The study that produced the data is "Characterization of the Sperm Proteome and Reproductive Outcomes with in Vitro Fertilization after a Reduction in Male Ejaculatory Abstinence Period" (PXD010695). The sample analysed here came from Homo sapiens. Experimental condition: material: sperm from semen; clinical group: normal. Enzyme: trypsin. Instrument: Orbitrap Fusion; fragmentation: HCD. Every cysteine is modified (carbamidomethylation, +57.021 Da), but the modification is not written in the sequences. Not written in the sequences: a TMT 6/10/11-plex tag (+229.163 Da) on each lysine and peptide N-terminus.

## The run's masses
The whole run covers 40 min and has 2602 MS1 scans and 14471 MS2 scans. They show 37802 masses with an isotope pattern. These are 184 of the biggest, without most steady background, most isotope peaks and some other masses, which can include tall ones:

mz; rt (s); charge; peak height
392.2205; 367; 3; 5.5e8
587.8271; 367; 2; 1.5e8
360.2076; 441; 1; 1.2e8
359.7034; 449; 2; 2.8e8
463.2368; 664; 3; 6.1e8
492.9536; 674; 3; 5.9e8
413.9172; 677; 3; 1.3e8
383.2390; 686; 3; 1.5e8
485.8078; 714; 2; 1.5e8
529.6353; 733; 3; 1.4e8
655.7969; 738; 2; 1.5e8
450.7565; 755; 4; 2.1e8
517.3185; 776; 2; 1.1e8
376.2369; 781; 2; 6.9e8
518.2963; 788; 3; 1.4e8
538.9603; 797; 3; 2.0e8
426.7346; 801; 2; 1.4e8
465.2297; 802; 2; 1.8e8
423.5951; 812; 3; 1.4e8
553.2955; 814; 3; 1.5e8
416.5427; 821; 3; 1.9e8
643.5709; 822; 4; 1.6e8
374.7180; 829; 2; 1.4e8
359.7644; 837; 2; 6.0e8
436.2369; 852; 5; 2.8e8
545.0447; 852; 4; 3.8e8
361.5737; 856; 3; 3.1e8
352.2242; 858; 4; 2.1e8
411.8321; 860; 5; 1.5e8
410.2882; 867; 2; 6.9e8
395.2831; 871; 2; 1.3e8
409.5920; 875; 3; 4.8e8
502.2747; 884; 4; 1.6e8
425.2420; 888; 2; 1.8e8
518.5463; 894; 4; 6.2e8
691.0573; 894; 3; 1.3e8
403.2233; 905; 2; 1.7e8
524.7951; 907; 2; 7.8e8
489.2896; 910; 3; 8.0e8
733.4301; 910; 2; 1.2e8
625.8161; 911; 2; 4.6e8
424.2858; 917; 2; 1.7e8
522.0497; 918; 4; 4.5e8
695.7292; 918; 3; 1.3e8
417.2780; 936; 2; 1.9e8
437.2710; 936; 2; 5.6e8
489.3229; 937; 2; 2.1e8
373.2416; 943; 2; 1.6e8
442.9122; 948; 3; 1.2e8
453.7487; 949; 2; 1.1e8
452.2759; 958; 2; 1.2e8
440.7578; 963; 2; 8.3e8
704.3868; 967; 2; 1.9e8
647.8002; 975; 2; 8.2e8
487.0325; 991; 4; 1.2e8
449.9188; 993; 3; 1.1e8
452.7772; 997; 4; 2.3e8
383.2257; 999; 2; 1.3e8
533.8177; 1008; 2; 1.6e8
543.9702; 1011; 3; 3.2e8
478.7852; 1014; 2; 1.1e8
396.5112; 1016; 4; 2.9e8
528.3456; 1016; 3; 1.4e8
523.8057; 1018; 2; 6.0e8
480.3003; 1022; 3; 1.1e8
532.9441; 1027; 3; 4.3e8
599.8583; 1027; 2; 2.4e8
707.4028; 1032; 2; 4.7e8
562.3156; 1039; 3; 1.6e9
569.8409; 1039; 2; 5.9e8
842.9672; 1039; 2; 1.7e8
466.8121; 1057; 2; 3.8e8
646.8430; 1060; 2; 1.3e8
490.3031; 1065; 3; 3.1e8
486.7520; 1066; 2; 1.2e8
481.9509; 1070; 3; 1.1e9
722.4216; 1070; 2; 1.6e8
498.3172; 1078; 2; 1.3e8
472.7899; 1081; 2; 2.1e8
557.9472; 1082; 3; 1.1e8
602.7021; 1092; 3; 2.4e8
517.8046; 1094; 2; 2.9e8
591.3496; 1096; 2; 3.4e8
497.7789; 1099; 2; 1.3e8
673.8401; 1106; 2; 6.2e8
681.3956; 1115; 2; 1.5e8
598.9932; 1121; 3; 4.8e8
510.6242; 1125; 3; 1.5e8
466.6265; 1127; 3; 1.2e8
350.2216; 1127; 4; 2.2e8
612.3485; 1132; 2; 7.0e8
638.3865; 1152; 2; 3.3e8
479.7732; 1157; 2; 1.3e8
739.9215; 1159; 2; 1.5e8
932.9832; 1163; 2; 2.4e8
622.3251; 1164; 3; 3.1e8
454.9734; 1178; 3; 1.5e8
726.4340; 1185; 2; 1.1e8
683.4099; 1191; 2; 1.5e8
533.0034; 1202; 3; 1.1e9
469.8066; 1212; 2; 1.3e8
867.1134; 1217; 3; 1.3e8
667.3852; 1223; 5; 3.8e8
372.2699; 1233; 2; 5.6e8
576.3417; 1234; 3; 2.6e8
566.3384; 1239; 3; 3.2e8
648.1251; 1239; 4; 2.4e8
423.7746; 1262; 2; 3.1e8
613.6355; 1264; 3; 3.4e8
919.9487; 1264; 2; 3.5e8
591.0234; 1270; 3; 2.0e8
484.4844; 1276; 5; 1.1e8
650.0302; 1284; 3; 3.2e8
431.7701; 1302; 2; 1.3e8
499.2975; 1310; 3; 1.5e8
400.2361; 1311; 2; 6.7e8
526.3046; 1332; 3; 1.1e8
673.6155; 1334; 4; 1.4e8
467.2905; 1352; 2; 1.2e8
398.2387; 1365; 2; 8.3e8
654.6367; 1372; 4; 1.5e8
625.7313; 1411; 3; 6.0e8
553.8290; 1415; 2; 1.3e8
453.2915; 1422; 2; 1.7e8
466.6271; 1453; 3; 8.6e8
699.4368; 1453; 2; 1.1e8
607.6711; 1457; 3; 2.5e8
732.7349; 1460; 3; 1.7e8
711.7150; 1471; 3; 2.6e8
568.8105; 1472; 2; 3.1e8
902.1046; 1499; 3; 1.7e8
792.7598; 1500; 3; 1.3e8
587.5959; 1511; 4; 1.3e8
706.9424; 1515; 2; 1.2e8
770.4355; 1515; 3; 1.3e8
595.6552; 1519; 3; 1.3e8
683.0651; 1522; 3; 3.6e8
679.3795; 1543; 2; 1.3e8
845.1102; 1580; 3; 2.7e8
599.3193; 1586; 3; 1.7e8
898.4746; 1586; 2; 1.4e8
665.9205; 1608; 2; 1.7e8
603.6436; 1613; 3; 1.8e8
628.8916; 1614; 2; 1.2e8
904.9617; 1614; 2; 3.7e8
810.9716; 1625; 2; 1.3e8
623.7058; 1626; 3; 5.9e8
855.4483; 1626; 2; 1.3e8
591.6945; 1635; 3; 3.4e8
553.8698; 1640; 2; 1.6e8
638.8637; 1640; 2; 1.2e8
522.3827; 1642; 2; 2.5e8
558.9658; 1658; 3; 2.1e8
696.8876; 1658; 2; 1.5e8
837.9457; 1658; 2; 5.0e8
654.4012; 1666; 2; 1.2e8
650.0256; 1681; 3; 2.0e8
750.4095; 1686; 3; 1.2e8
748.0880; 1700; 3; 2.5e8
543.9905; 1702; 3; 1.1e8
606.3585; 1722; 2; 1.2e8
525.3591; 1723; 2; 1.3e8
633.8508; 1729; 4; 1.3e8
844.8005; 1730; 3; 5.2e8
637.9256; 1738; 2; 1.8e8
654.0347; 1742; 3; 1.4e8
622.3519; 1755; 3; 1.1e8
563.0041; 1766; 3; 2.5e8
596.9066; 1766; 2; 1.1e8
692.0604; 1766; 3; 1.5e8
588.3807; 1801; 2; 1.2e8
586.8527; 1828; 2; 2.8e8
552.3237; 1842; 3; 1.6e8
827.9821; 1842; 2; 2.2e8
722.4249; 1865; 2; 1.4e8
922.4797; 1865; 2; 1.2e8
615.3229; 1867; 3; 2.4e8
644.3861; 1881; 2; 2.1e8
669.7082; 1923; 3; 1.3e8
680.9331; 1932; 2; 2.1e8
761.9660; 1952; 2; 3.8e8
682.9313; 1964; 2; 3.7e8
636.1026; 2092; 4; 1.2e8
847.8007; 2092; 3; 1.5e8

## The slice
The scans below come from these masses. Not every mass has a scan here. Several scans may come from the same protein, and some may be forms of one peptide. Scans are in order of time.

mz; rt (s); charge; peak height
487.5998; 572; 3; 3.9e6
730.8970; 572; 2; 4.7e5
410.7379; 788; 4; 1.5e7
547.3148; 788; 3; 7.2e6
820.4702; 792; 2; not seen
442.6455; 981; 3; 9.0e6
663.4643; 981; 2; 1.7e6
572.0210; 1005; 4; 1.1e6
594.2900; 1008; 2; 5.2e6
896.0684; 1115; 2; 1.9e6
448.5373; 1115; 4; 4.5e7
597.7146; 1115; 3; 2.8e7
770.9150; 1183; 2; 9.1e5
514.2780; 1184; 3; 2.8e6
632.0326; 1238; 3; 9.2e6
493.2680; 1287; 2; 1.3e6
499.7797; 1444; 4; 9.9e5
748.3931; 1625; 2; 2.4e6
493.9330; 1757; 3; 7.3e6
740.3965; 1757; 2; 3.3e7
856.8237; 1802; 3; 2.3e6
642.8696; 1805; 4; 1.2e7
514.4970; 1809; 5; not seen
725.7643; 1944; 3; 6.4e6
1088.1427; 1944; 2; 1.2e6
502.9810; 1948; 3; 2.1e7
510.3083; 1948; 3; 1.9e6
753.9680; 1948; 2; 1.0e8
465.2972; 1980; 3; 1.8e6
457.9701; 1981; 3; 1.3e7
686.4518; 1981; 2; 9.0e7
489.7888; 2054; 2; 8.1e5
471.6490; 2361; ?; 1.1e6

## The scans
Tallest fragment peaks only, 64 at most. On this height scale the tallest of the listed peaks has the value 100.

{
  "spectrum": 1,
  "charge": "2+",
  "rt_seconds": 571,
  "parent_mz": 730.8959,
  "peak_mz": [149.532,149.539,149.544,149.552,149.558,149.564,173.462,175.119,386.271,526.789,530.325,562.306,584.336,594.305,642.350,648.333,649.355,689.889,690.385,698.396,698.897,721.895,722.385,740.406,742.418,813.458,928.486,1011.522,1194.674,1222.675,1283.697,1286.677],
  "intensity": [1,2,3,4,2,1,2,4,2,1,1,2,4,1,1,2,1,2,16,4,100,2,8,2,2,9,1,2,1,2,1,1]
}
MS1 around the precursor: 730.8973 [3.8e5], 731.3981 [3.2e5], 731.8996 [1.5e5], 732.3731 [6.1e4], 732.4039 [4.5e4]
Proposed peptide: RM[Oxidation]DAPASAAAVR 99%
Protein: Aflatoxin B1 aldehyde reductase member 2 (AKR7A2, O43488)
Ions assigned:
m/z 175.12: y1
m/z 742.42: y8
m/z 813.46: y9
m/z 928.49: y10
m/z 386.27: b1
m/z 648.33: b3
m/z 594.31: b10²⁺
m/z 1286.68: b11
m/z 1011.52: y11-CH4SO
m/z 584.34: b3-CH4SO
m/z 1222.68: b11-CH4SO
m/z 698.90: parent-CH4SO²⁺
m/z 721.90: parent-H2O²⁺
m/z 722.39: parent-NH3²⁺

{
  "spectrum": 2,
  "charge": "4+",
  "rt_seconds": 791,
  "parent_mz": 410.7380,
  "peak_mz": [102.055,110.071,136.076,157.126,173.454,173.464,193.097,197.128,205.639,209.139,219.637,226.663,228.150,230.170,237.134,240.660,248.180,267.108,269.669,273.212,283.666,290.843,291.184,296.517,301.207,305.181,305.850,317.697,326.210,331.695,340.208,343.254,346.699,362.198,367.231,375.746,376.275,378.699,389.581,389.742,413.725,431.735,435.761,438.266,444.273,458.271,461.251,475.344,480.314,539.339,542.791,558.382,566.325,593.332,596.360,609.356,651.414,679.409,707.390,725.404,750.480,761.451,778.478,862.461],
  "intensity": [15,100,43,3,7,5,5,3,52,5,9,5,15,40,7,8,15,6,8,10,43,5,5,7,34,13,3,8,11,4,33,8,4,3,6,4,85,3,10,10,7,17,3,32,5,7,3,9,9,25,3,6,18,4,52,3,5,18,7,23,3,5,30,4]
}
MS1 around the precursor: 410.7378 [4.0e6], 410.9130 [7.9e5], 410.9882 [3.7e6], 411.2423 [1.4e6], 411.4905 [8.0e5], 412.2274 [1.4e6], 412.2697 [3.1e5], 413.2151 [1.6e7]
Proposed peptide: AHQLVHEGYK 99%
Protein: Serine/threonine-protein phosphatase 6 catalytic subunit (PPP6C, O00743)
Ions assigned:
m/z 376.28: y1
m/z 539.34: y2
m/z 596.36: y3
m/z 725.40: y4
m/z 862.46: y5
m/z 431.74: y5²⁺
m/z 301.21: b1
m/z 438.27: b2
m/z 219.64: b2²⁺
m/z 566.33: b3
m/z 283.67: b3²⁺
m/z 679.41: b4
m/z 340.21: b4²⁺
m/z 778.48: b5
m/z 389.74: b5²⁺
m/z 458.27: b6²⁺
m/z 305.85: b6³⁺
m/z 707.39: y4-H2O
m/z 593.33: y8-NH3²⁺
m/z 331.70: b4-NH3²⁺
m/z 761.45: b5-NH3
m/z 542.79: b8-NH3²⁺
m/z 273.21: a1
m/z 651.41: a4
m/z 750.48: a5
m/z 209.14: int(VH-CO)
m/z 237.13: int(VH)
m/z 267.11: int(HE)
m/z 102.06: Imm-E
m/z 110.07: Imm-H
m/z 136.08: Imm-Y
m/z 230.17: cleaved tag

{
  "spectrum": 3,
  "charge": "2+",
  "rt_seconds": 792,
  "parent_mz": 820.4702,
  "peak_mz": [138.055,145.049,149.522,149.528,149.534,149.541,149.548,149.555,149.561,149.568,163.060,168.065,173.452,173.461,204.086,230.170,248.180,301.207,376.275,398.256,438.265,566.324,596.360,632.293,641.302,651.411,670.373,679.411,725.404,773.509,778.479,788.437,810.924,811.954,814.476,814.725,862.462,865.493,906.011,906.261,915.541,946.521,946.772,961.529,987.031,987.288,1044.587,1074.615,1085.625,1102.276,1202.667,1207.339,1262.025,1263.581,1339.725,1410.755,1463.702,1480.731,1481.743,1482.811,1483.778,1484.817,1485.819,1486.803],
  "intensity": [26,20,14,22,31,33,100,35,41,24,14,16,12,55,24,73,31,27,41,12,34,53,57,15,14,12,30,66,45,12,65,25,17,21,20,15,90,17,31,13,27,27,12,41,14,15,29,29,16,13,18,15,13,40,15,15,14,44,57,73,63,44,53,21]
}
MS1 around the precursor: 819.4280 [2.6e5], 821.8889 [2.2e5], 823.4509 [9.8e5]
The same neutral mass as scan 2, at another charge and at about the same time. Shared peaks include that scan's b2, b3, b4, b5, y1, y3, y4 and y5.
Proposed peptide: AHQLVHEGYK 99%
Protein: Serine/threonine-protein phosphatase 6 catalytic subunit (PPP6C, O00743)
Ions assigned:
m/z 376.28: y1
m/z 596.36: y3
m/z 725.40: y4
m/z 862.46: y5
m/z 961.53: y6
m/z 1074.62: y7
m/z 1202.67: y8
m/z 1339.73: y9
m/z 670.37: y9²⁺
m/z 301.21: b1
m/z 438.27: b2
m/z 566.32: b3
m/z 679.41: b4
m/z 778.48: b5
m/z 915.54: b6
m/z 1044.59: b7
m/z 651.41: a4
m/z 811.95: parent-NH3²⁺
m/z 230.17: cleaved tag

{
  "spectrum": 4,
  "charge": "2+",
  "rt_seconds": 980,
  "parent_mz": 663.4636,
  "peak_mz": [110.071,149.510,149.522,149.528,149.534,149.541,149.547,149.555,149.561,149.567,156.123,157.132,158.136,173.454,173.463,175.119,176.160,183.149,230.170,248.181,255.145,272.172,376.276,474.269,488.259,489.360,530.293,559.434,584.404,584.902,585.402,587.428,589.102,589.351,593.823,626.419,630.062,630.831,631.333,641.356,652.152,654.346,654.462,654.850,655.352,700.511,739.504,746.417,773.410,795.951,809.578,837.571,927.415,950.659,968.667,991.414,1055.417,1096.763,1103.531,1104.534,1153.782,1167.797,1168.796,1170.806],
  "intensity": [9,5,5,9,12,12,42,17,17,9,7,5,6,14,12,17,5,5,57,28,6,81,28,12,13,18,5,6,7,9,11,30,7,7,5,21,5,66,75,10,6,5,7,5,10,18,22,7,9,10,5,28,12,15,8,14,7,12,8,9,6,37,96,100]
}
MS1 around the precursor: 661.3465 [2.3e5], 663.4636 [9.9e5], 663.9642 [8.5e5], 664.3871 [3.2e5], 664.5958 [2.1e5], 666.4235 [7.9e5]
Proposed peptide: KLVPVRR 80%
Protein: Protein KASH5 (KASH5, Q8N6L0), if the peptide is right
Ions assigned:
m/z 175.12: y1
m/z 626.42: y5
m/z 739.50: y6
m/z 587.43: b1
m/z 700.51: b2
m/z 559.43: a1
m/z 654.46: parent-H2O²⁺
m/z 230.17: cleaved tag

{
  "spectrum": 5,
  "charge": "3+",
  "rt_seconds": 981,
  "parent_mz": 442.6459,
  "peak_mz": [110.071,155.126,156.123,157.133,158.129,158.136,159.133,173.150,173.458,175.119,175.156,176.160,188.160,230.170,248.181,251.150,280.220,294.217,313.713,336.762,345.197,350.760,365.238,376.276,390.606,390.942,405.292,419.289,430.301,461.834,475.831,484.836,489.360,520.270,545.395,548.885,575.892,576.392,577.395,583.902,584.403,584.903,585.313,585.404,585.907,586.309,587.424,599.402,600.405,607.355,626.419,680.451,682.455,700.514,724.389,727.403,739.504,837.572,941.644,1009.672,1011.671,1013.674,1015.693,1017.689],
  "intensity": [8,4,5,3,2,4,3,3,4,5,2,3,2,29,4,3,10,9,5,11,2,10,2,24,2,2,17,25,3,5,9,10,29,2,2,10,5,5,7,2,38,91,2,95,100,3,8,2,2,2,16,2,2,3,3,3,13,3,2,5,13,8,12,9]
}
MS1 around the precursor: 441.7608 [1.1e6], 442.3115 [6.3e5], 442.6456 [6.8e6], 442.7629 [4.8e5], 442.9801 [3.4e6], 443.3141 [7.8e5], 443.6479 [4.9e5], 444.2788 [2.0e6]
Proposed peptide: KLVPVRR 60%
Protein: Protein KASH5 (KASH5, Q8N6L0), if the peptide is right
Ions assigned:
m/z 175.12: y1
m/z 626.42: y5
m/z 313.71: y5²⁺
m/z 739.50: y6
m/z 587.42: b1
m/z 294.22: b1²⁺
m/z 700.51: b2
m/z 350.76: b2²⁺
m/z 230.17: cleaved tag

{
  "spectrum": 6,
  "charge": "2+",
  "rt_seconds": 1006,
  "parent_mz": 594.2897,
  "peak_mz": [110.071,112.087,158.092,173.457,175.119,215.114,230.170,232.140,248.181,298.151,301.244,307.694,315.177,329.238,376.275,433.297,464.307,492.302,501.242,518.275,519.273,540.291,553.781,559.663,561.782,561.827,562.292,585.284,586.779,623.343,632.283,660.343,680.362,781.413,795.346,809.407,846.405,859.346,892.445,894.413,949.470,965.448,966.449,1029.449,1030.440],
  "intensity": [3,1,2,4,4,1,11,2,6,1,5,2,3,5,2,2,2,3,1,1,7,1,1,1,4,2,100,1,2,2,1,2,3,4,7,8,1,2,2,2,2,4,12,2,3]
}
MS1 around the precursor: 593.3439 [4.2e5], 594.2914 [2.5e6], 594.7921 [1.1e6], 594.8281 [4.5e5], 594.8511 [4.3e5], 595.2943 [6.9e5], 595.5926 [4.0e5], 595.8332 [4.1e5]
Proposed peptide: VYMGEM[Oxidation]GR 99%
Protein: NADPH--cytochrome P450 reductase (POR, P16435)
Ions assigned:
m/z 175.12: y1
m/z 232.14: y2
m/z 859.35: y7
m/z 329.24: b1
m/z 492.30: b2
m/z 623.34: b3
m/z 680.36: b4
m/z 809.41: b5
m/z 158.09: y1-NH3
m/z 215.11: y2-NH3
m/z 315.18: y3-CH4SO
m/z 501.24: y5-CH4SO
m/z 632.28: y6-CH4SO
m/z 795.35: y7-CH4SO
m/z 892.45: b6-CH4SO
m/z 949.47: b7-CH4SO
m/z 301.24: a1
m/z 464.31: a2
m/z 781.41: a5
m/z 562.29: parent-CH4SO²⁺
m/z 585.28: parent-H2O²⁺
m/z 112.09: Imm-R-NH3
m/z 230.17: cleaved tag

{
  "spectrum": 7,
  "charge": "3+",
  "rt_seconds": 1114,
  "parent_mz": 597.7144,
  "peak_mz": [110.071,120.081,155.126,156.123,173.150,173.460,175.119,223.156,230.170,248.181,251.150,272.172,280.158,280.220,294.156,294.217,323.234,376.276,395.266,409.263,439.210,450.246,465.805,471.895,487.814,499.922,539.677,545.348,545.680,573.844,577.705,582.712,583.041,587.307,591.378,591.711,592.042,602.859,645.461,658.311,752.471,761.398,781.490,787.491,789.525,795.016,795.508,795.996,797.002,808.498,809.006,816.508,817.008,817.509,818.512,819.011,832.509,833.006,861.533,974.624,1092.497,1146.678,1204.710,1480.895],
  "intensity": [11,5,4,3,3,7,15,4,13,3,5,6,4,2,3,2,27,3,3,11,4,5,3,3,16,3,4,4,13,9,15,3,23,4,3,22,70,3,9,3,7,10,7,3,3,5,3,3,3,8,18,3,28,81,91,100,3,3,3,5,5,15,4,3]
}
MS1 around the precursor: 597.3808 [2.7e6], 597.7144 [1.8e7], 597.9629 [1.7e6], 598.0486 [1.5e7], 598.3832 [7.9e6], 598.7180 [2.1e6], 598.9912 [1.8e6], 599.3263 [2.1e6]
Proposed peptide: KTEITDKLR 99%
Protein: RuvB-like 1 (RUVBL1, Q9Y265)
Ions assigned:
m/z 175.12: y1
m/z 645.46: y3
m/z 323.23: y3²⁺
m/z 861.53: y5
m/z 974.62: y6
m/z 487.81: y6²⁺
m/z 1204.71: y8
m/z 602.86: y8²⁺
m/z 294.22: b1²⁺
m/z 409.26: b3²⁺
m/z 465.81: b4²⁺
m/z 1146.68: b6
m/z 573.84: b6²⁺
m/z 752.47: b7²⁺
m/z 809.01: b8²⁺
m/z 789.53: a3
m/z 591.71: parent-H2O³⁺
m/z 592.04: parent-NH3³⁺
m/z 230.17: cleaved tag

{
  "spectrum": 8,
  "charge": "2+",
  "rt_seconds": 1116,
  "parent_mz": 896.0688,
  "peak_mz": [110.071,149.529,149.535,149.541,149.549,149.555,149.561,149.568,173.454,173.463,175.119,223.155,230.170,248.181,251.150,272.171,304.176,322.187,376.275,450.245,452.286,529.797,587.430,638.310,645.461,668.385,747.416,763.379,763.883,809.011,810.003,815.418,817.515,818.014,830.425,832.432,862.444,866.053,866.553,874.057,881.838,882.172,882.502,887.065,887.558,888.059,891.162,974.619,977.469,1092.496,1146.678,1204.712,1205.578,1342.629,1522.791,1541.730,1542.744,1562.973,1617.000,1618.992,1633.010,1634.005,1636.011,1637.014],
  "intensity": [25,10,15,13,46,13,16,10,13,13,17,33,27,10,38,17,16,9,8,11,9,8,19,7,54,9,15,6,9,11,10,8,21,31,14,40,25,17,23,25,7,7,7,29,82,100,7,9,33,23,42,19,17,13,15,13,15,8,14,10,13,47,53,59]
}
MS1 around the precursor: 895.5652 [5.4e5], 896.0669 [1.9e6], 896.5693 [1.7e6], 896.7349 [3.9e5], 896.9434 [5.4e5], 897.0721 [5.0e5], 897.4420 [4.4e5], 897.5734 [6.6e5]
The same neutral mass as scan 7, in a different charge state and at about the same time. Recurring here: scan 7's b6, b8²⁺, y1, y3, y6 and y8.
Proposed peptide: KTEITDKLR 90%
Protein: RuvB-like 1 (RUVBL1, Q9Y265)
Ions assigned:
m/z 175.12: y1
m/z 645.46: y3
m/z 974.62: y6
m/z 1204.71: y8
m/z 587.43: b1
m/z 817.52: b3
m/z 1146.68: b6
m/z 1617.00: b8
m/z 809.01: b8²⁺
m/z 887.07: parent-H2O²⁺
m/z 887.56: parent-NH3²⁺
m/z 230.17: cleaved tag
m/z 888.06: parent-NH3²⁺ M+1

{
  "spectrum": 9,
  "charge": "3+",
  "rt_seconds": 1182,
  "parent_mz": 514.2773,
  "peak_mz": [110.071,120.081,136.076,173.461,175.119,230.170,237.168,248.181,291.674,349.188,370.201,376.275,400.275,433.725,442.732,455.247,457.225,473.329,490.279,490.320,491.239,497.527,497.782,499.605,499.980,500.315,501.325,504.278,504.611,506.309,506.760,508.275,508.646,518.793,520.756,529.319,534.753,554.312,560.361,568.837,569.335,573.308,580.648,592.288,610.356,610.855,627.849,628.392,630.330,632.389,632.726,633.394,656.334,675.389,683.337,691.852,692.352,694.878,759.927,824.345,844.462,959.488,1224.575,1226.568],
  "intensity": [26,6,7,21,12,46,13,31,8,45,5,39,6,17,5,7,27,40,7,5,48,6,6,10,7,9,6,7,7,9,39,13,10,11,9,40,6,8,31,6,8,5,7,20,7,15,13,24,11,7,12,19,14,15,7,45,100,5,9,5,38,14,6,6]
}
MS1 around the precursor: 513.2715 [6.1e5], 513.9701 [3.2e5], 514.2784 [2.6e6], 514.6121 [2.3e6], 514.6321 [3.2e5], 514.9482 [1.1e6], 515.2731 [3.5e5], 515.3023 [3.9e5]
Proposed peptide: GLEVTDDSPK + a sodium ion in place of a proton (+21.982 Da) (site open) 90%
Protein: Alanine--tRNA ligase, cytoplasmic (AARS1, P49588)
Ions assigned:
m/z 376.28: y1
m/z 473.33: y2
m/z 237.17: y2²⁺
m/z 560.36: y3
m/z 349.19: y4²⁺
m/z 457.23: y6²⁺
m/z 506.76: y7²⁺
m/z 400.28: b2
m/z 529.32: b3
m/z 628.39: b4
m/z 844.46: b6
m/z 501.33: a3
m/z 508.28: parent-H2O³⁺
m/z 230.17: cleaved tag

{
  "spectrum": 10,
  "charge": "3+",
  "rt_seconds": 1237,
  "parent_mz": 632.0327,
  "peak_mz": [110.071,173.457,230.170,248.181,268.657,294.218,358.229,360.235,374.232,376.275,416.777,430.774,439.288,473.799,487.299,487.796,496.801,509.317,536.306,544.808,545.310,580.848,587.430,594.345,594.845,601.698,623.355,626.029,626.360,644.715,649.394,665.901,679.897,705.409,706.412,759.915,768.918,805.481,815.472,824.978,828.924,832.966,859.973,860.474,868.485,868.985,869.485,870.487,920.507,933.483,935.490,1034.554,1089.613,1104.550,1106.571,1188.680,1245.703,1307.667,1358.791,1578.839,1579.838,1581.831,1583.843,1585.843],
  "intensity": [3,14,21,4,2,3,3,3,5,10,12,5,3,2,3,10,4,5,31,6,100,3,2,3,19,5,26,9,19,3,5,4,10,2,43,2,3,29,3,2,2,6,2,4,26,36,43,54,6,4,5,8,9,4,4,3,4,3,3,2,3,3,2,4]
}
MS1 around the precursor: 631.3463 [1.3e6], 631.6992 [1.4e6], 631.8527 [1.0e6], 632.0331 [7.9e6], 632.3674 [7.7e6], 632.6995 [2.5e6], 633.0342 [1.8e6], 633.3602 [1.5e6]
Proposed peptide: KCLNDVGICK 99%
Protein: Beta-defensin 126 (DEFB126, Q9BYW3)
Ions assigned:
m/z 376.28: y1
m/z 536.31: y2
m/z 268.66: y2²⁺
m/z 649.39: y3
m/z 706.41: y4
m/z 805.48: y5
m/z 920.51: y6
m/z 1034.55: y7
m/z 1307.67: y9
m/z 587.43: b1
m/z 294.22: b1²⁺
m/z 374.23: b2²⁺
m/z 430.77: b3²⁺
m/z 487.80: b4²⁺
m/z 1089.61: b5
m/z 545.31: b5²⁺
m/z 1188.68: b6
m/z 594.85: b6²⁺
m/z 1245.70: b7
m/z 623.36: b7²⁺
m/z 1358.79: b8
m/z 679.90: b8²⁺
m/z 759.92: b9²⁺
m/z 626.03: parent-H2O³⁺
m/z 626.36: parent-NH3³⁺
m/z 230.17: cleaved tag

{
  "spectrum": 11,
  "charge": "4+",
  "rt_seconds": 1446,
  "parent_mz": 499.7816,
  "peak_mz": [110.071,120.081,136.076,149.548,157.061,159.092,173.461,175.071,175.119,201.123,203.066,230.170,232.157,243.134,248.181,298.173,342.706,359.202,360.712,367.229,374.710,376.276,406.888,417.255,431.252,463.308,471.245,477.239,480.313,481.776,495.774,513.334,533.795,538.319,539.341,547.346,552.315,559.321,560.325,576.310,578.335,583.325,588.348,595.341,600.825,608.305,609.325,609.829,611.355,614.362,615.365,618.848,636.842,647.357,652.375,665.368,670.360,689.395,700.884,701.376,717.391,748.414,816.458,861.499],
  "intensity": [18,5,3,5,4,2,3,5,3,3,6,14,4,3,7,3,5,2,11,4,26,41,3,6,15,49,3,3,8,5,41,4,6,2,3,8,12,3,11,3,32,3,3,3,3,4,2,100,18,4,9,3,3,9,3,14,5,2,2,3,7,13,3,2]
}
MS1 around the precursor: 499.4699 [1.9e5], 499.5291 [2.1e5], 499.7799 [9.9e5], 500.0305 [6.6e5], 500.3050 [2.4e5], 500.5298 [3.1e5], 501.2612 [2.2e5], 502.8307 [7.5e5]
Proposed peptide: HLMHLELDISDSK 90%
Protein: NADPH--cytochrome P450 reductase (POR, P16435)
Ions assigned:
m/z 376.28: y1
m/z 463.31: y2
m/z 232.16: y2²⁺
m/z 578.34: y3
m/z 665.37: y4
m/z 367.23: b1
m/z 480.31: b2
m/z 611.36: b3
m/z 748.41: b4
m/z 374.71: b4²⁺
m/z 861.50: b5
m/z 431.25: b5²⁺
m/z 495.77: b6²⁺
m/z 552.32: b7²⁺
m/z 609.83: b8²⁺
m/z 406.89: b8³⁺
m/z 560.33: y3-H2O
m/z 647.36: y4-H2O
m/z 600.83: b8-H2O²⁺
m/z 700.88: b10-H2O²⁺
m/z 175.07: int(SD-CO)
m/z 201.12: int(IS)
m/z 203.07: int(SD)
m/z 243.13: int(LE)
m/z 471.25: int(LELD)
m/z 110.07: Imm-H
m/z 230.17: cleaved tag

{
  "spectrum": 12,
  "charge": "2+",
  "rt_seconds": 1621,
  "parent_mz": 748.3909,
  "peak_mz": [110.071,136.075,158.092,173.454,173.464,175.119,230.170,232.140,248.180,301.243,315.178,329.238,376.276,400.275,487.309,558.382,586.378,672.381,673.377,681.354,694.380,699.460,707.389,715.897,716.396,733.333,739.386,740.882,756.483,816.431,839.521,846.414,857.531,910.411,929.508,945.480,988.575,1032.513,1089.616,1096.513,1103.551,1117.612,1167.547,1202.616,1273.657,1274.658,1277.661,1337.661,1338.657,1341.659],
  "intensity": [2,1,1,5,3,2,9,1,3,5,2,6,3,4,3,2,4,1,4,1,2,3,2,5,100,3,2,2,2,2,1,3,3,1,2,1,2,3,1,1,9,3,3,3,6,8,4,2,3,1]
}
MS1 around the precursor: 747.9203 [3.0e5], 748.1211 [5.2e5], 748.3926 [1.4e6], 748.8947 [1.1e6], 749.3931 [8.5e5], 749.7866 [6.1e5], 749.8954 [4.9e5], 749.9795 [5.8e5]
Proposed peptide: VASVLGTMEM[Oxidation]GR 98%
Protein: Aflatoxin B1 aldehyde reductase member 2 (AKR7A2, O43488)
Ions assigned:
m/z 175.12: y1
m/z 232.14: y2
m/z 910.41: y8
m/z 1096.51: y10
m/z 1167.55: y11
m/z 329.24: b1
m/z 400.28: b2
m/z 487.31: b3
m/z 586.38: b4
m/z 699.46: b5
m/z 756.48: b6
m/z 857.53: b7
m/z 988.58: b8
m/z 1117.61: b9
m/z 158.09: y1-NH3
m/z 315.18: y3-CH4SO
m/z 733.33: y7-CH4SO
m/z 846.41: y8-CH4SO
m/z 945.48: y9-CH4SO
m/z 1032.51: y10-CH4SO
m/z 1103.55: y11-CH4SO
m/z 839.52: b7-H2O
m/z 301.24: a1
m/z 558.38: a4
m/z 1089.62: a9
m/z 716.40: parent-CH4SO²⁺
m/z 739.39: parent-H2O²⁺
m/z 230.17: cleaved tag

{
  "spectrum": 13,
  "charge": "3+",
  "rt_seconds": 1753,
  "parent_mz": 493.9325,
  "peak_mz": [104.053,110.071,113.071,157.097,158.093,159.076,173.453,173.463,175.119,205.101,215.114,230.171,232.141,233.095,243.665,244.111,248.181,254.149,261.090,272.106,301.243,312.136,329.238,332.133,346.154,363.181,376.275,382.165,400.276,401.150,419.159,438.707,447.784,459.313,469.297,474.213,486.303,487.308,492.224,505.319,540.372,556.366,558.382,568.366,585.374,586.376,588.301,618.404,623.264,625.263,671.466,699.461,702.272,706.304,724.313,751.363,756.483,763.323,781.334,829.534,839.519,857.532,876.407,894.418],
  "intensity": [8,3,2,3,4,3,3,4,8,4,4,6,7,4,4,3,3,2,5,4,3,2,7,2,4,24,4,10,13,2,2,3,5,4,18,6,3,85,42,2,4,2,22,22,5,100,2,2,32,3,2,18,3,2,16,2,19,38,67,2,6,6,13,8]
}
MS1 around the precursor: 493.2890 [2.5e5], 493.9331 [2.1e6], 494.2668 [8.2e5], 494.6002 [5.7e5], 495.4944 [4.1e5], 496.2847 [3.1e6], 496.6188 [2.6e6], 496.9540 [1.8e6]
Compared with scan 12, the neutral mass is about 15.99 Da lighter. Recurring here: scan 12's b2, b3, b4, b5, b6, b7, y1 and y2. Moved by the same mass: that scan's y8 to 894.42.
Proposed peptide: VASVLGTMEMGR 99%
Protein: Aflatoxin B1 aldehyde reductase member 2 (AKR7A2, O43488)
Ions assigned:
m/z 175.12: y1
m/z 232.14: y2
m/z 363.18: y3
m/z 492.22: y4
m/z 623.26: y5
m/z 312.14: y5²⁺
m/z 724.31: y6
m/z 781.33: y7
m/z 894.42: y8
m/z 329.24: b1
m/z 400.28: b2
m/z 487.31: b3
m/z 586.38: b4
m/z 699.46: b5
m/z 756.48: b6
m/z 857.53: b7
m/z 158.09: y1-NH3
m/z 215.11: y2-NH3
m/z 346.15: y3-NH3
m/z 474.21: y4-H2O
m/z 706.30: y6-H2O
m/z 763.32: y7-H2O
m/z 382.17: y7-H2O²⁺
m/z 876.41: y8-H2O
m/z 438.71: y8-H2O²⁺
m/z 469.30: b3-H2O
m/z 568.37: b4-H2O
m/z 839.52: b7-H2O
m/z 301.24: a1
m/z 459.31: a3
m/z 558.38: a4
m/z 671.47: a5
m/z 829.53: a7
m/z 159.08: int(AS)
m/z 205.10: int(TM-CO)
m/z 233.10: int(TM)
m/z 261.09: int(ME)
m/z 419.16: int(GTME)
m/z 104.05: Imm-M
m/z 230.17: cleaved tag

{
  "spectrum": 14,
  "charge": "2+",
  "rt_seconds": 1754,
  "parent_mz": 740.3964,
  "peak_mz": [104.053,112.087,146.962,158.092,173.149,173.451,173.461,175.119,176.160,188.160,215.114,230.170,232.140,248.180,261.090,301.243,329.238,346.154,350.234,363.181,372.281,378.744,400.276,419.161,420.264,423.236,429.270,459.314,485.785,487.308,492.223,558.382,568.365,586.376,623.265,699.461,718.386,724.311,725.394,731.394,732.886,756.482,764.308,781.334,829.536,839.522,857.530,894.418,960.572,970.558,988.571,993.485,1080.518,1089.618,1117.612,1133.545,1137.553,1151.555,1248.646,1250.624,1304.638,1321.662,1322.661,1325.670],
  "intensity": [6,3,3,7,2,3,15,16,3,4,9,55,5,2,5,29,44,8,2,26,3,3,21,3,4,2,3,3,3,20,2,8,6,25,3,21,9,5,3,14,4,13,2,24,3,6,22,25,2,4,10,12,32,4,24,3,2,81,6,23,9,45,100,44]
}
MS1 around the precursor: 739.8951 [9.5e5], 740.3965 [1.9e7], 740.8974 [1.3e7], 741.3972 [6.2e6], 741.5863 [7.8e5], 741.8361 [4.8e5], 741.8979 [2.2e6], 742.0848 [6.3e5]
The same neutral mass as scan 13, in a different charge state and at about the same time. Shared peaks include scan 13's y1, y2, y3, y4, y5, y6, y7 and y8.
Proposed peptide: VASVLGTMEMGR 99%
Protein: Aflatoxin B1 aldehyde reductase member 2 (AKR7A2, O43488)
Ions assigned:
m/z 175.12: y1
m/z 232.14: y2
m/z 363.18: y3
m/z 492.22: y4
m/z 623.27: y5
m/z 724.31: y6
m/z 781.33: y7
m/z 894.42: y8
m/z 993.49: y9
m/z 1080.52: y10
m/z 1151.56: y11
m/z 329.24: b1
m/z 400.28: b2
m/z 487.31: b3
m/z 586.38: b4
m/z 699.46: b5
m/z 756.48: b6
m/z 857.53: b7
m/z 988.57: b8
m/z 1117.61: b9
m/z 1248.65: b10
m/z 158.09: y1-NH3
m/z 215.11: y2-NH3
m/z 346.15: y3-NH3
m/z 764.31: y7-NH3
m/z 1133.55: y11-H2O
m/z 568.37: b4-H2O
m/z 839.52: b7-H2O
m/z 970.56: b8-H2O
m/z 301.24: a1
m/z 372.28: a2
m/z 459.31: a3
m/z 558.38: a4
m/z 829.54: a7
m/z 960.57: a8
m/z 1089.62: a9
m/z 731.39: parent-H2O²⁺
m/z 261.09: int(ME)
m/z 419.16: int(GTME)
m/z 104.05: Imm-M
m/z 112.09: Imm-R-NH3
m/z 230.17: cleaved tag

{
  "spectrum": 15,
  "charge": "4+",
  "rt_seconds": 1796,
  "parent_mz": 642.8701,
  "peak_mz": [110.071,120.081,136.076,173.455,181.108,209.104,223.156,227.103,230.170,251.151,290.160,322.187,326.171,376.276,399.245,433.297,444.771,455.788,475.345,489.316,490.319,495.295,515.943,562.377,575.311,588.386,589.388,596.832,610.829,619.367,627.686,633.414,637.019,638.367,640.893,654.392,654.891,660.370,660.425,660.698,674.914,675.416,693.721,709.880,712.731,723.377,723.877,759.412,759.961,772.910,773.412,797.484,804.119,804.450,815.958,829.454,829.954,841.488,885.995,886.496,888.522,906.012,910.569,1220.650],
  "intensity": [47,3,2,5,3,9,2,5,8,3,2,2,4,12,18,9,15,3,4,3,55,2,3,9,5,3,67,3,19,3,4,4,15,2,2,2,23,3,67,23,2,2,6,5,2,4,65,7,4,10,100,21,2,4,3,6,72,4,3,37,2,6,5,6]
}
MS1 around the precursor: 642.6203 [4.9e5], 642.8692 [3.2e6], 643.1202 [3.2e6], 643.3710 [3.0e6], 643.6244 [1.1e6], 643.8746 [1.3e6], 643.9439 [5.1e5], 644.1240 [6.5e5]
Proposed peptide: KWDTCAPEVILHAVGGK 99%
Protein: 3'(2'),5'-bisphosphate nucleotidase 1 (BPNT1, O95861)
Ions assigned:
m/z 376.28: y1
m/z 433.30: y2
m/z 490.32: y3
m/z 589.39: y4
m/z 660.43: y5
m/z 797.48: y6
m/z 399.25: y6²⁺
m/z 910.57: y7
m/z 455.79: y7²⁺
m/z 674.91: y11²⁺
m/z 444.77: b3²⁺
m/z 495.30: b4²⁺
m/z 575.31: b5²⁺
m/z 1220.65: b6
m/z 610.83: b6²⁺
m/z 723.88: b8²⁺
m/z 773.41: b9²⁺
m/z 829.95: b10²⁺
m/z 886.50: b11²⁺
m/z 637.02: b12³⁺
m/z 660.70: b13³⁺
m/z 693.72: b14³⁺
m/z 712.73: b15³⁺
m/z 638.37: parent-H2O⁴⁺
m/z 181.11: int(HA-CO)
m/z 209.10: int(HA)
m/z 223.16: int(LH-CO)
m/z 227.10: int(PE)
m/z 251.15: int(LH)
m/z 322.19: int(LHA)
m/z 326.17: int(PEV)
m/z 110.07: Imm-H
m/z 230.17: cleaved tag
m/z 675.42: y11²⁺ M+1

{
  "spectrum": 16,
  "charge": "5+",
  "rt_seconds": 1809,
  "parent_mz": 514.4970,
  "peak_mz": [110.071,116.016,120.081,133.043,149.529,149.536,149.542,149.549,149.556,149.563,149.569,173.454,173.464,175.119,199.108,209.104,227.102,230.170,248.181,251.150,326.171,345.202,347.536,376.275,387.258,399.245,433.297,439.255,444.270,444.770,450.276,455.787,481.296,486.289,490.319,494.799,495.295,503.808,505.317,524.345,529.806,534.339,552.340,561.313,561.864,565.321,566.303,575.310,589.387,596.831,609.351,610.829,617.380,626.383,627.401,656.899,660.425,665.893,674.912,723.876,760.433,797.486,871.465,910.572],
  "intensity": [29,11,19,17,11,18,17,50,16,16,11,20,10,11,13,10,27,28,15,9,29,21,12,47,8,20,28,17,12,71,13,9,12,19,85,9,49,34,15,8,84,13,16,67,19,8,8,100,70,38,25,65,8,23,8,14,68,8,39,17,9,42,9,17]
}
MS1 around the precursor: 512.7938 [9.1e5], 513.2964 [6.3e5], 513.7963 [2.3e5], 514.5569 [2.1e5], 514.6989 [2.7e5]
Same neutral mass as scan 15, at another charge and at about the same time. Recurring here: that scan's y3, y4, y5, y6, y6²⁺, y7, y7²⁺ and y11²⁺.
Proposed peptide: KWDTCAPEVILHAVGGK 99%
Protein: 3'(2'),5'-bisphosphate nucleotidase 1 (BPNT1, O95861)
Ions assigned:
m/z 376.28: y1
m/z 433.30: y2
m/z 490.32: y3
m/z 589.39: y4
m/z 660.43: y5
m/z 797.49: y6
m/z 399.25: y6²⁺
m/z 910.57: y7
m/z 455.79: y7²⁺
m/z 561.86: y9²⁺
m/z 626.38: y10²⁺
m/z 674.91: y11²⁺
m/z 450.28: y11³⁺
m/z 387.26: b2²⁺
m/z 444.77: b3²⁺
m/z 495.30: b4²⁺
m/z 575.31: b5²⁺
m/z 610.83: b6²⁺
m/z 723.88: b8²⁺
m/z 617.38: y10-H2O²⁺
m/z 486.29: b4-H2O²⁺
m/z 566.30: b5-H2O²⁺
m/z 199.11: int(PE-CO)
m/z 209.10: int(HA)
m/z 227.10: int(PE)
m/z 251.15: int(LH)
m/z 326.17: int(PEV)
m/z 439.26: int(PEVI)
m/z 552.34: int(PEVIL)
m/z 110.07: Imm-H
m/z 133.04: Imm-C(cam)
m/z 230.17: cleaved tag

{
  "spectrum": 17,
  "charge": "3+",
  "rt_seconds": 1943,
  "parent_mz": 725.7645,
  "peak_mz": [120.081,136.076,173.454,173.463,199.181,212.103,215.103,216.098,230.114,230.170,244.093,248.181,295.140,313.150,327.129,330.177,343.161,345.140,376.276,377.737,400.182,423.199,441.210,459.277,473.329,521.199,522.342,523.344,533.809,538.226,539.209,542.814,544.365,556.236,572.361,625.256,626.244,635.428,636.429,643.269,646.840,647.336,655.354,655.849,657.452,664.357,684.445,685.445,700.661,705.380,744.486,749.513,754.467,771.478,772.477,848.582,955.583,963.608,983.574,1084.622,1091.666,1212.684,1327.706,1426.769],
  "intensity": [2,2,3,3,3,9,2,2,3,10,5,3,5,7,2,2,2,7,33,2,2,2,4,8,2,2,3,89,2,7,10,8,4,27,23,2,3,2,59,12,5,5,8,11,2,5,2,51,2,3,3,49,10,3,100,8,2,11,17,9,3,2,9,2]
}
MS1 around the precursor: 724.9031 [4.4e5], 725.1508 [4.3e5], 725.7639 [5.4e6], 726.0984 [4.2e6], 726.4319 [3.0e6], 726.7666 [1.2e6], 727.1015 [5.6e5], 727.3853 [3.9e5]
Proposed peptide: TQILSPNTQDVLIFK 99%
Protein: N-acetylgalactosamine kinase (GALK2, Q01415)
Ions assigned:
m/z 376.28: y1
m/z 523.34: y2
m/z 636.43: y3
m/z 749.51: y4
m/z 848.58: y5
m/z 963.61: y6
m/z 1091.67: y7
m/z 459.28: b2
m/z 572.36: b3
m/z 685.45: b4
m/z 772.48: b5
m/z 983.57: b7
m/z 1084.62: b8
m/z 1212.68: b9
m/z 1327.71: b10
m/z 1426.77: b11
m/z 754.47: b5-H2O
m/z 544.37: a3
m/z 657.45: a4
m/z 744.49: a5
m/z 955.58: a7
m/z 212.10: int(PN)
m/z 215.10: int(DV)
m/z 216.10: int(NT)
m/z 230.11: int(TQ)
m/z 244.09: int(QD)
m/z 295.14: int(PNT-H2O)
m/z 313.15: int(PNT)
m/z 327.13: int(TQD-H2O)
m/z 343.16: int(QDV)
m/z 345.14: int(TQD)
m/z 400.18: int(SPNT)
m/z 441.21: int(PNTQ)
m/z 556.24: int(PNTQD)
m/z 120.08: Imm-F
m/z 230.17: cleaved tag

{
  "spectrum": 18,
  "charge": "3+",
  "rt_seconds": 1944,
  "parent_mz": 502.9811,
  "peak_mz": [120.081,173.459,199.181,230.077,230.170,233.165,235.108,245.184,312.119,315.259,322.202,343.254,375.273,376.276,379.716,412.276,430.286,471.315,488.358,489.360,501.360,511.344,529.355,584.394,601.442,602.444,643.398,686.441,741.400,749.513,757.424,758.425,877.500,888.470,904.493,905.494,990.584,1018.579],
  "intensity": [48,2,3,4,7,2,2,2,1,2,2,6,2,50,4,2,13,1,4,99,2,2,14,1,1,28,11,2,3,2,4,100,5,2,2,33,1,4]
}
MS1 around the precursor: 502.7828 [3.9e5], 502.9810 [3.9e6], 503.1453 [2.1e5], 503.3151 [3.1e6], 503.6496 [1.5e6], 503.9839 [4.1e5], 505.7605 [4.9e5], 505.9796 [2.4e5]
Proposed peptide: ISVNDFIIK 99%
Protein: Dihydrolipoyllysine-residue acetyltransferase component of pyruvate dehydrogenase complex, mitochondrial (DLAT, P10515)
Ions assigned:
m/z 376.28: y1
m/z 489.36: y2
m/z 245.18: y2²⁺
m/z 602.44: y3
m/z 749.51: y4
m/z 343.25: b1
m/z 430.29: b2
m/z 529.36: b3
m/z 643.40: b4
m/z 758.43: b5
m/z 905.49: b6
m/z 1018.58: b7
m/z 412.28: b2-H2O
m/z 511.34: b3-H2O
m/z 741.40: b5-NH3
m/z 888.47: b6-NH3
m/z 315.26: a1
m/z 501.36: a3
m/z 877.50: a6
m/z 990.58: a7
m/z 230.08: int(ND)
m/z 120.08: Imm-F
m/z 230.17: cleaved tag

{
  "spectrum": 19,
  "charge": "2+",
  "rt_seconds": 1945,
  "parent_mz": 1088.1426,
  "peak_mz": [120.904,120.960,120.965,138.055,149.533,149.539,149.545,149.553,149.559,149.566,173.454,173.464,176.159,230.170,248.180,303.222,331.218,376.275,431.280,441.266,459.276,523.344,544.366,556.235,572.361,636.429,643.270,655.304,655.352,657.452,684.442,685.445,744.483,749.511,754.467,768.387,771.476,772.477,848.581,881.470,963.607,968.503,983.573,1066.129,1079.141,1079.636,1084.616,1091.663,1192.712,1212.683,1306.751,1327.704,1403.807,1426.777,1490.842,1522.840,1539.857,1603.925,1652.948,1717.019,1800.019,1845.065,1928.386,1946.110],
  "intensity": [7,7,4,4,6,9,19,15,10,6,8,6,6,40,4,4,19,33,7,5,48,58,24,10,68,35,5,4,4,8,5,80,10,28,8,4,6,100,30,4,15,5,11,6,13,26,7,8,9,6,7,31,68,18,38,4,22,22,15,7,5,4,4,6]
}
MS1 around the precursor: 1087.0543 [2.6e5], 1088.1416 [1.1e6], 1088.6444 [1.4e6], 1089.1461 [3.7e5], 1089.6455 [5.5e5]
The same neutral mass as scan 17, at another charge and at about the same time. The peaks in common include scan 17's b11, y1, y2, y3, y4, y5, y6 and y7.
Proposed peptide: TQILSPNTQDVLIFK 99%
Protein: N-acetylgalactosamine kinase (GALK2, Q01415)
Ions assigned:
m/z 376.28: y1
m/z 523.34: y2
m/z 636.43: y3
m/z 749.51: y4
m/z 848.58: y5
m/z 963.61: y6
m/z 1091.66: y7
m/z 1192.71: y8
m/z 1306.75: y9
m/z 1403.81: y10
m/z 1490.84: y11
m/z 1603.93: y12
m/z 1717.02: y13
m/z 1845.07: y14
m/z 331.22: b1
m/z 459.28: b2
m/z 572.36: b3
m/z 685.45: b4
m/z 772.48: b5
m/z 983.57: b7
m/z 1084.62: b8
m/z 1212.68: b9
m/z 1327.70: b10
m/z 1426.78: b11
m/z 1539.86: b12
m/z 1652.95: b13
m/z 1800.02: b14
m/z 441.27: b2-H2O
m/z 754.47: b5-H2O
m/z 1522.84: b12-NH3
m/z 303.22: a1
m/z 431.28: a2
m/z 544.37: a3
m/z 657.45: a4
m/z 744.48: a5
m/z 1079.14: parent-H2O²⁺
m/z 1079.64: parent-NH3²⁺
m/z 556.24: int(PNTQD)
m/z 655.30: int(PNTQDV)
m/z 230.17: cleaved tag

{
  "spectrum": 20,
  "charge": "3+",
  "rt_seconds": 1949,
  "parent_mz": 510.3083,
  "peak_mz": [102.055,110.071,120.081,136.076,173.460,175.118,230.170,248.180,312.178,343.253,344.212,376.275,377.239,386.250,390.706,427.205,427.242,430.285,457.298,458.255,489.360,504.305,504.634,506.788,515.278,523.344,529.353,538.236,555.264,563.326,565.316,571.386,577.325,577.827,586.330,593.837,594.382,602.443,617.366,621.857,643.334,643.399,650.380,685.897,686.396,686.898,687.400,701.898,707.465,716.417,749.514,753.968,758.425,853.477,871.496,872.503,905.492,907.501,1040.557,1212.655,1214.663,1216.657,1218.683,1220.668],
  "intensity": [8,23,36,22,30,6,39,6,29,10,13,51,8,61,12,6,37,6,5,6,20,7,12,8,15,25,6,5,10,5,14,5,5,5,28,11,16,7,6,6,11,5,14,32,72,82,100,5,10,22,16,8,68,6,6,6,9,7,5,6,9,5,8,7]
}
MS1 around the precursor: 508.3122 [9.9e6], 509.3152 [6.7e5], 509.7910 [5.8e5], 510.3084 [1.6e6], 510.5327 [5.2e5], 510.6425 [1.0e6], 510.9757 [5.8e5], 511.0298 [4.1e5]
Compared with scan 18, this peptide measures about 21.98 Da heavier. The peaks in common include scan 18's b1, b2, b3, b4, y1, y2, y3 and y4. Moved by the same mass: scan 18's b7 to 1040.56.
Proposed peptide: ISVNDFIIK with a sodium ion in place of a proton (+21.982 Da); the site is not settled 75%
Protein: Dihydrolipoyllysine-residue acetyltransferase component of pyruvate dehydrogenase complex, mitochondrial (DLAT, P10515), if the peptide is right
Ions assigned:
m/z 376.28: y1
m/z 489.36: y2
m/z 602.44: y3
m/z 749.51: y4
m/z 593.84: y8²⁺
m/z 343.25: b1
m/z 430.29: b2
m/z 529.35: b3
m/z 643.40: b4
m/z 1040.56: b7
m/z 504.31: parent-H2O³⁺
m/z 504.63: parent-NH3³⁺
m/z 120.08: Imm-F
m/z 230.17: cleaved tag

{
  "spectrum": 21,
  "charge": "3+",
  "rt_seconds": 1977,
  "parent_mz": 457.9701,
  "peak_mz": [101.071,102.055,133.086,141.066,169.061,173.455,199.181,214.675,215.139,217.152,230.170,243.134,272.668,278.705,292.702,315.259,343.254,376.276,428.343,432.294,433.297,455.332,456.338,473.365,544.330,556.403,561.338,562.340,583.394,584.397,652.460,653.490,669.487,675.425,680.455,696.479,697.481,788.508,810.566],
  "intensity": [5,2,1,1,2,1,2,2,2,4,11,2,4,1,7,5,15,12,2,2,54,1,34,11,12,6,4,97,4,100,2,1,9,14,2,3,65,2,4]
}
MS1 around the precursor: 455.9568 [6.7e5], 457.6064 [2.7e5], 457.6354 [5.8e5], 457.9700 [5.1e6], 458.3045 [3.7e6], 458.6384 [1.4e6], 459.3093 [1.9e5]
Proposed peptide: IIQLIEGK 99%
Protein: 3'(2'),5'-bisphosphate nucleotidase 1 (BPNT1, O95861)
Ions assigned:
m/z 376.28: y1
m/z 433.30: y2
m/z 217.15: y2²⁺
m/z 562.34: y3
m/z 675.43: y4
m/z 788.51: y5
m/z 343.25: b1
m/z 456.34: b2
m/z 584.40: b3
m/z 697.48: b4
m/z 810.57: b5
m/z 544.33: y3-H2O
m/z 272.67: y3-H2O²⁺
m/z 680.46: b4-NH3
m/z 315.26: a1
m/z 428.34: a2
m/z 556.40: a3
m/z 669.49: a4
m/z 215.14: int(IE-CO)
m/z 243.13: int(IE)
m/z 101.07: Imm-Q
m/z 102.06: Imm-E
m/z 230.17: cleaved tag

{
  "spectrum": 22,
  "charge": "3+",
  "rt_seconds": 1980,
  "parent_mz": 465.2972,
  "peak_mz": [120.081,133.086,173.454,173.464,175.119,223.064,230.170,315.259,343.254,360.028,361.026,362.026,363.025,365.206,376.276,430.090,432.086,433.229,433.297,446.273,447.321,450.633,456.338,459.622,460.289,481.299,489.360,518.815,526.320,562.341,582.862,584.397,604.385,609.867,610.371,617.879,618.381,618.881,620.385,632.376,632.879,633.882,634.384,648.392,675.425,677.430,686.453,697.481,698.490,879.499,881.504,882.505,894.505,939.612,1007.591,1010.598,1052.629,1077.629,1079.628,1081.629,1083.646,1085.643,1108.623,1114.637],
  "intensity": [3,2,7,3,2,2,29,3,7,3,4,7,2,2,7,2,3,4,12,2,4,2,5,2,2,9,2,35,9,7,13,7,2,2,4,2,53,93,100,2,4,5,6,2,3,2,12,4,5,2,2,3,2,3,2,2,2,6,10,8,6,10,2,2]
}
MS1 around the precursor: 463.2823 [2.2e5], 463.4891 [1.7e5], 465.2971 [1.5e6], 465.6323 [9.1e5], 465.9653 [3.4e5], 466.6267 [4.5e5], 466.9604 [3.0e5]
Proposed peptide: IIQLIEGK with a sodium ion in place of a proton (+21.982 Da) (unlocalised) 40%
Protein: 3'(2'),5'-bisphosphate nucleotidase 1 (BPNT1, O95861), if the peptide is right
Ions assigned:
m/z 376.28: y1
m/z 433.30: y2
m/z 526.32: y7²⁺
m/z 343.25: b1
m/z 456.34: b2
m/z 584.40: b3
m/z 697.48: b4
m/z 315.26: a1
m/z 459.62: parent-NH3³⁺
m/z 230.17: cleaved tag

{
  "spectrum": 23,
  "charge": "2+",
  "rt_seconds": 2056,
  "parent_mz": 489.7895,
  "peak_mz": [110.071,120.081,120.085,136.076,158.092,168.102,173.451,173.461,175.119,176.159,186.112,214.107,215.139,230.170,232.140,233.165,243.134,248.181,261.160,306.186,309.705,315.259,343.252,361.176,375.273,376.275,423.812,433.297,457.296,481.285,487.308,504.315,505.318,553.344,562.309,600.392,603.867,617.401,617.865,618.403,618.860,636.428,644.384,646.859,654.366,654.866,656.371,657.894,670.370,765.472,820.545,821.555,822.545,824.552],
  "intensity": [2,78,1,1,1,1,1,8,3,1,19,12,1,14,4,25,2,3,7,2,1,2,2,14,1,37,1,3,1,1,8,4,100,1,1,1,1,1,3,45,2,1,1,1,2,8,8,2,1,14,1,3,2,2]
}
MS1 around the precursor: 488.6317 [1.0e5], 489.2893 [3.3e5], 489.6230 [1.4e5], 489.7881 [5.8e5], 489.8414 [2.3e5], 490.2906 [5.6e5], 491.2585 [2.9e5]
Proposed peptide: unknown

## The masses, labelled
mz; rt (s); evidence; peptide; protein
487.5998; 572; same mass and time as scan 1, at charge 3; RM[Oxidation]DAPASAAAVR; AKR7A2
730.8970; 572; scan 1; RM[Oxidation]DAPASAAAVR; AKR7A2
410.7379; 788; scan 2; AHQLVHEGYK; PPP6C
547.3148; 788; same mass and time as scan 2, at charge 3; AHQLVHEGYK; PPP6C
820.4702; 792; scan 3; AHQLVHEGYK; PPP6C
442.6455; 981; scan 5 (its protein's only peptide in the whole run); KLVPVRR (uncertain); KASH5, if the peptide is right (rests on one peptide)
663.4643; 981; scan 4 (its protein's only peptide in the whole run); KLVPVRR (uncertain); KASH5, if the peptide is right (rests on one peptide)
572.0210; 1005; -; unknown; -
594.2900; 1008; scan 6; VYMGEM[Oxidation]GR; POR
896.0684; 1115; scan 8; KTEITDKLR; RUVBL1
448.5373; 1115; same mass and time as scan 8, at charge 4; KTEITDKLR; RUVBL1
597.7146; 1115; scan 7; KTEITDKLR; RUVBL1
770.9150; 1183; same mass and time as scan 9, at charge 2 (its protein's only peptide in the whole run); GLEVTDDSPK with a sodium ion in place of a proton (+21.982 Da) (unlocalised); AARS1 (rests on one peptide)
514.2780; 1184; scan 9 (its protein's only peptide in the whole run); GLEVTDDSPK and a sodium ion in place of a proton (+21.982 Da), position not fixed by the fragments; AARS1 (rests on one peptide)
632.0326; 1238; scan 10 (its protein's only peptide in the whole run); KCLNDVGICK; DEFB126 (rests on one peptide)
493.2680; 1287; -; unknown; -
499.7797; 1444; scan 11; HLMHLELDISDSK; POR
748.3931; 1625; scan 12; VASVLGTMEM[Oxidation]GR; AKR7A2
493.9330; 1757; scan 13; VASVLGTMEMGR; AKR7A2
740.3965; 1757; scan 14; VASVLGTMEMGR; AKR7A2
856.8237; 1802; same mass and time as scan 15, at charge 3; KWDTCAPEVILHAVGGK; BPNT1
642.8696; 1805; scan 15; KWDTCAPEVILHAVGGK; BPNT1
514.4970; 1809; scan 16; KWDTCAPEVILHAVGGK; BPNT1
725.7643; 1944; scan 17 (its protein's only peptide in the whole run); TQILSPNTQDVLIFK; GALK2 (rests on one peptide)
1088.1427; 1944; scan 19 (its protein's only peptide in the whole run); TQILSPNTQDVLIFK; GALK2 (rests on one peptide)
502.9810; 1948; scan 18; ISVNDFIIK; DLAT
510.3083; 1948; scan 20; ISVNDFIIK and a sodium ion in place of a proton (+21.982 Da), position not fixed by the fragments (uncertain); DLAT, if the peptide is right
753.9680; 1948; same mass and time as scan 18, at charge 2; ISVNDFIIK; DLAT
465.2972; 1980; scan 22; IIQLIEGK, carrying a sodium ion in place of a proton (+21.982 Da) at an undetermined site (only a guess); BPNT1, if the peptide is right
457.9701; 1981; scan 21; IIQLIEGK; BPNT1
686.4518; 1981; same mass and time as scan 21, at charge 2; IIQLIEGK; BPNT1
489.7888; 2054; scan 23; unknown; -
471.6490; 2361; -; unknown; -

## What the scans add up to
- Scans 1, 12, 13 and 14: 2 peptides of Aflatoxin B1 aldehyde reductase member 2 (AKR7A2, O43488). These scans cover residues 38-61 of its 359 residues.
- Scans 6 and 11: 2 peptides of NADPH--cytochrome P450 reductase (POR, P16435). These scans cover residues 258-265 and 299-311 of its 677 residues.
- Scans 15, 16 and 21: 2 peptides of 3'(2'),5'-bisphosphate nucleotidase 1 (BPNT1, O95861). These scans cover residues 225-232 and 245-261 of its 308 residues. Scan 22 may belong here too.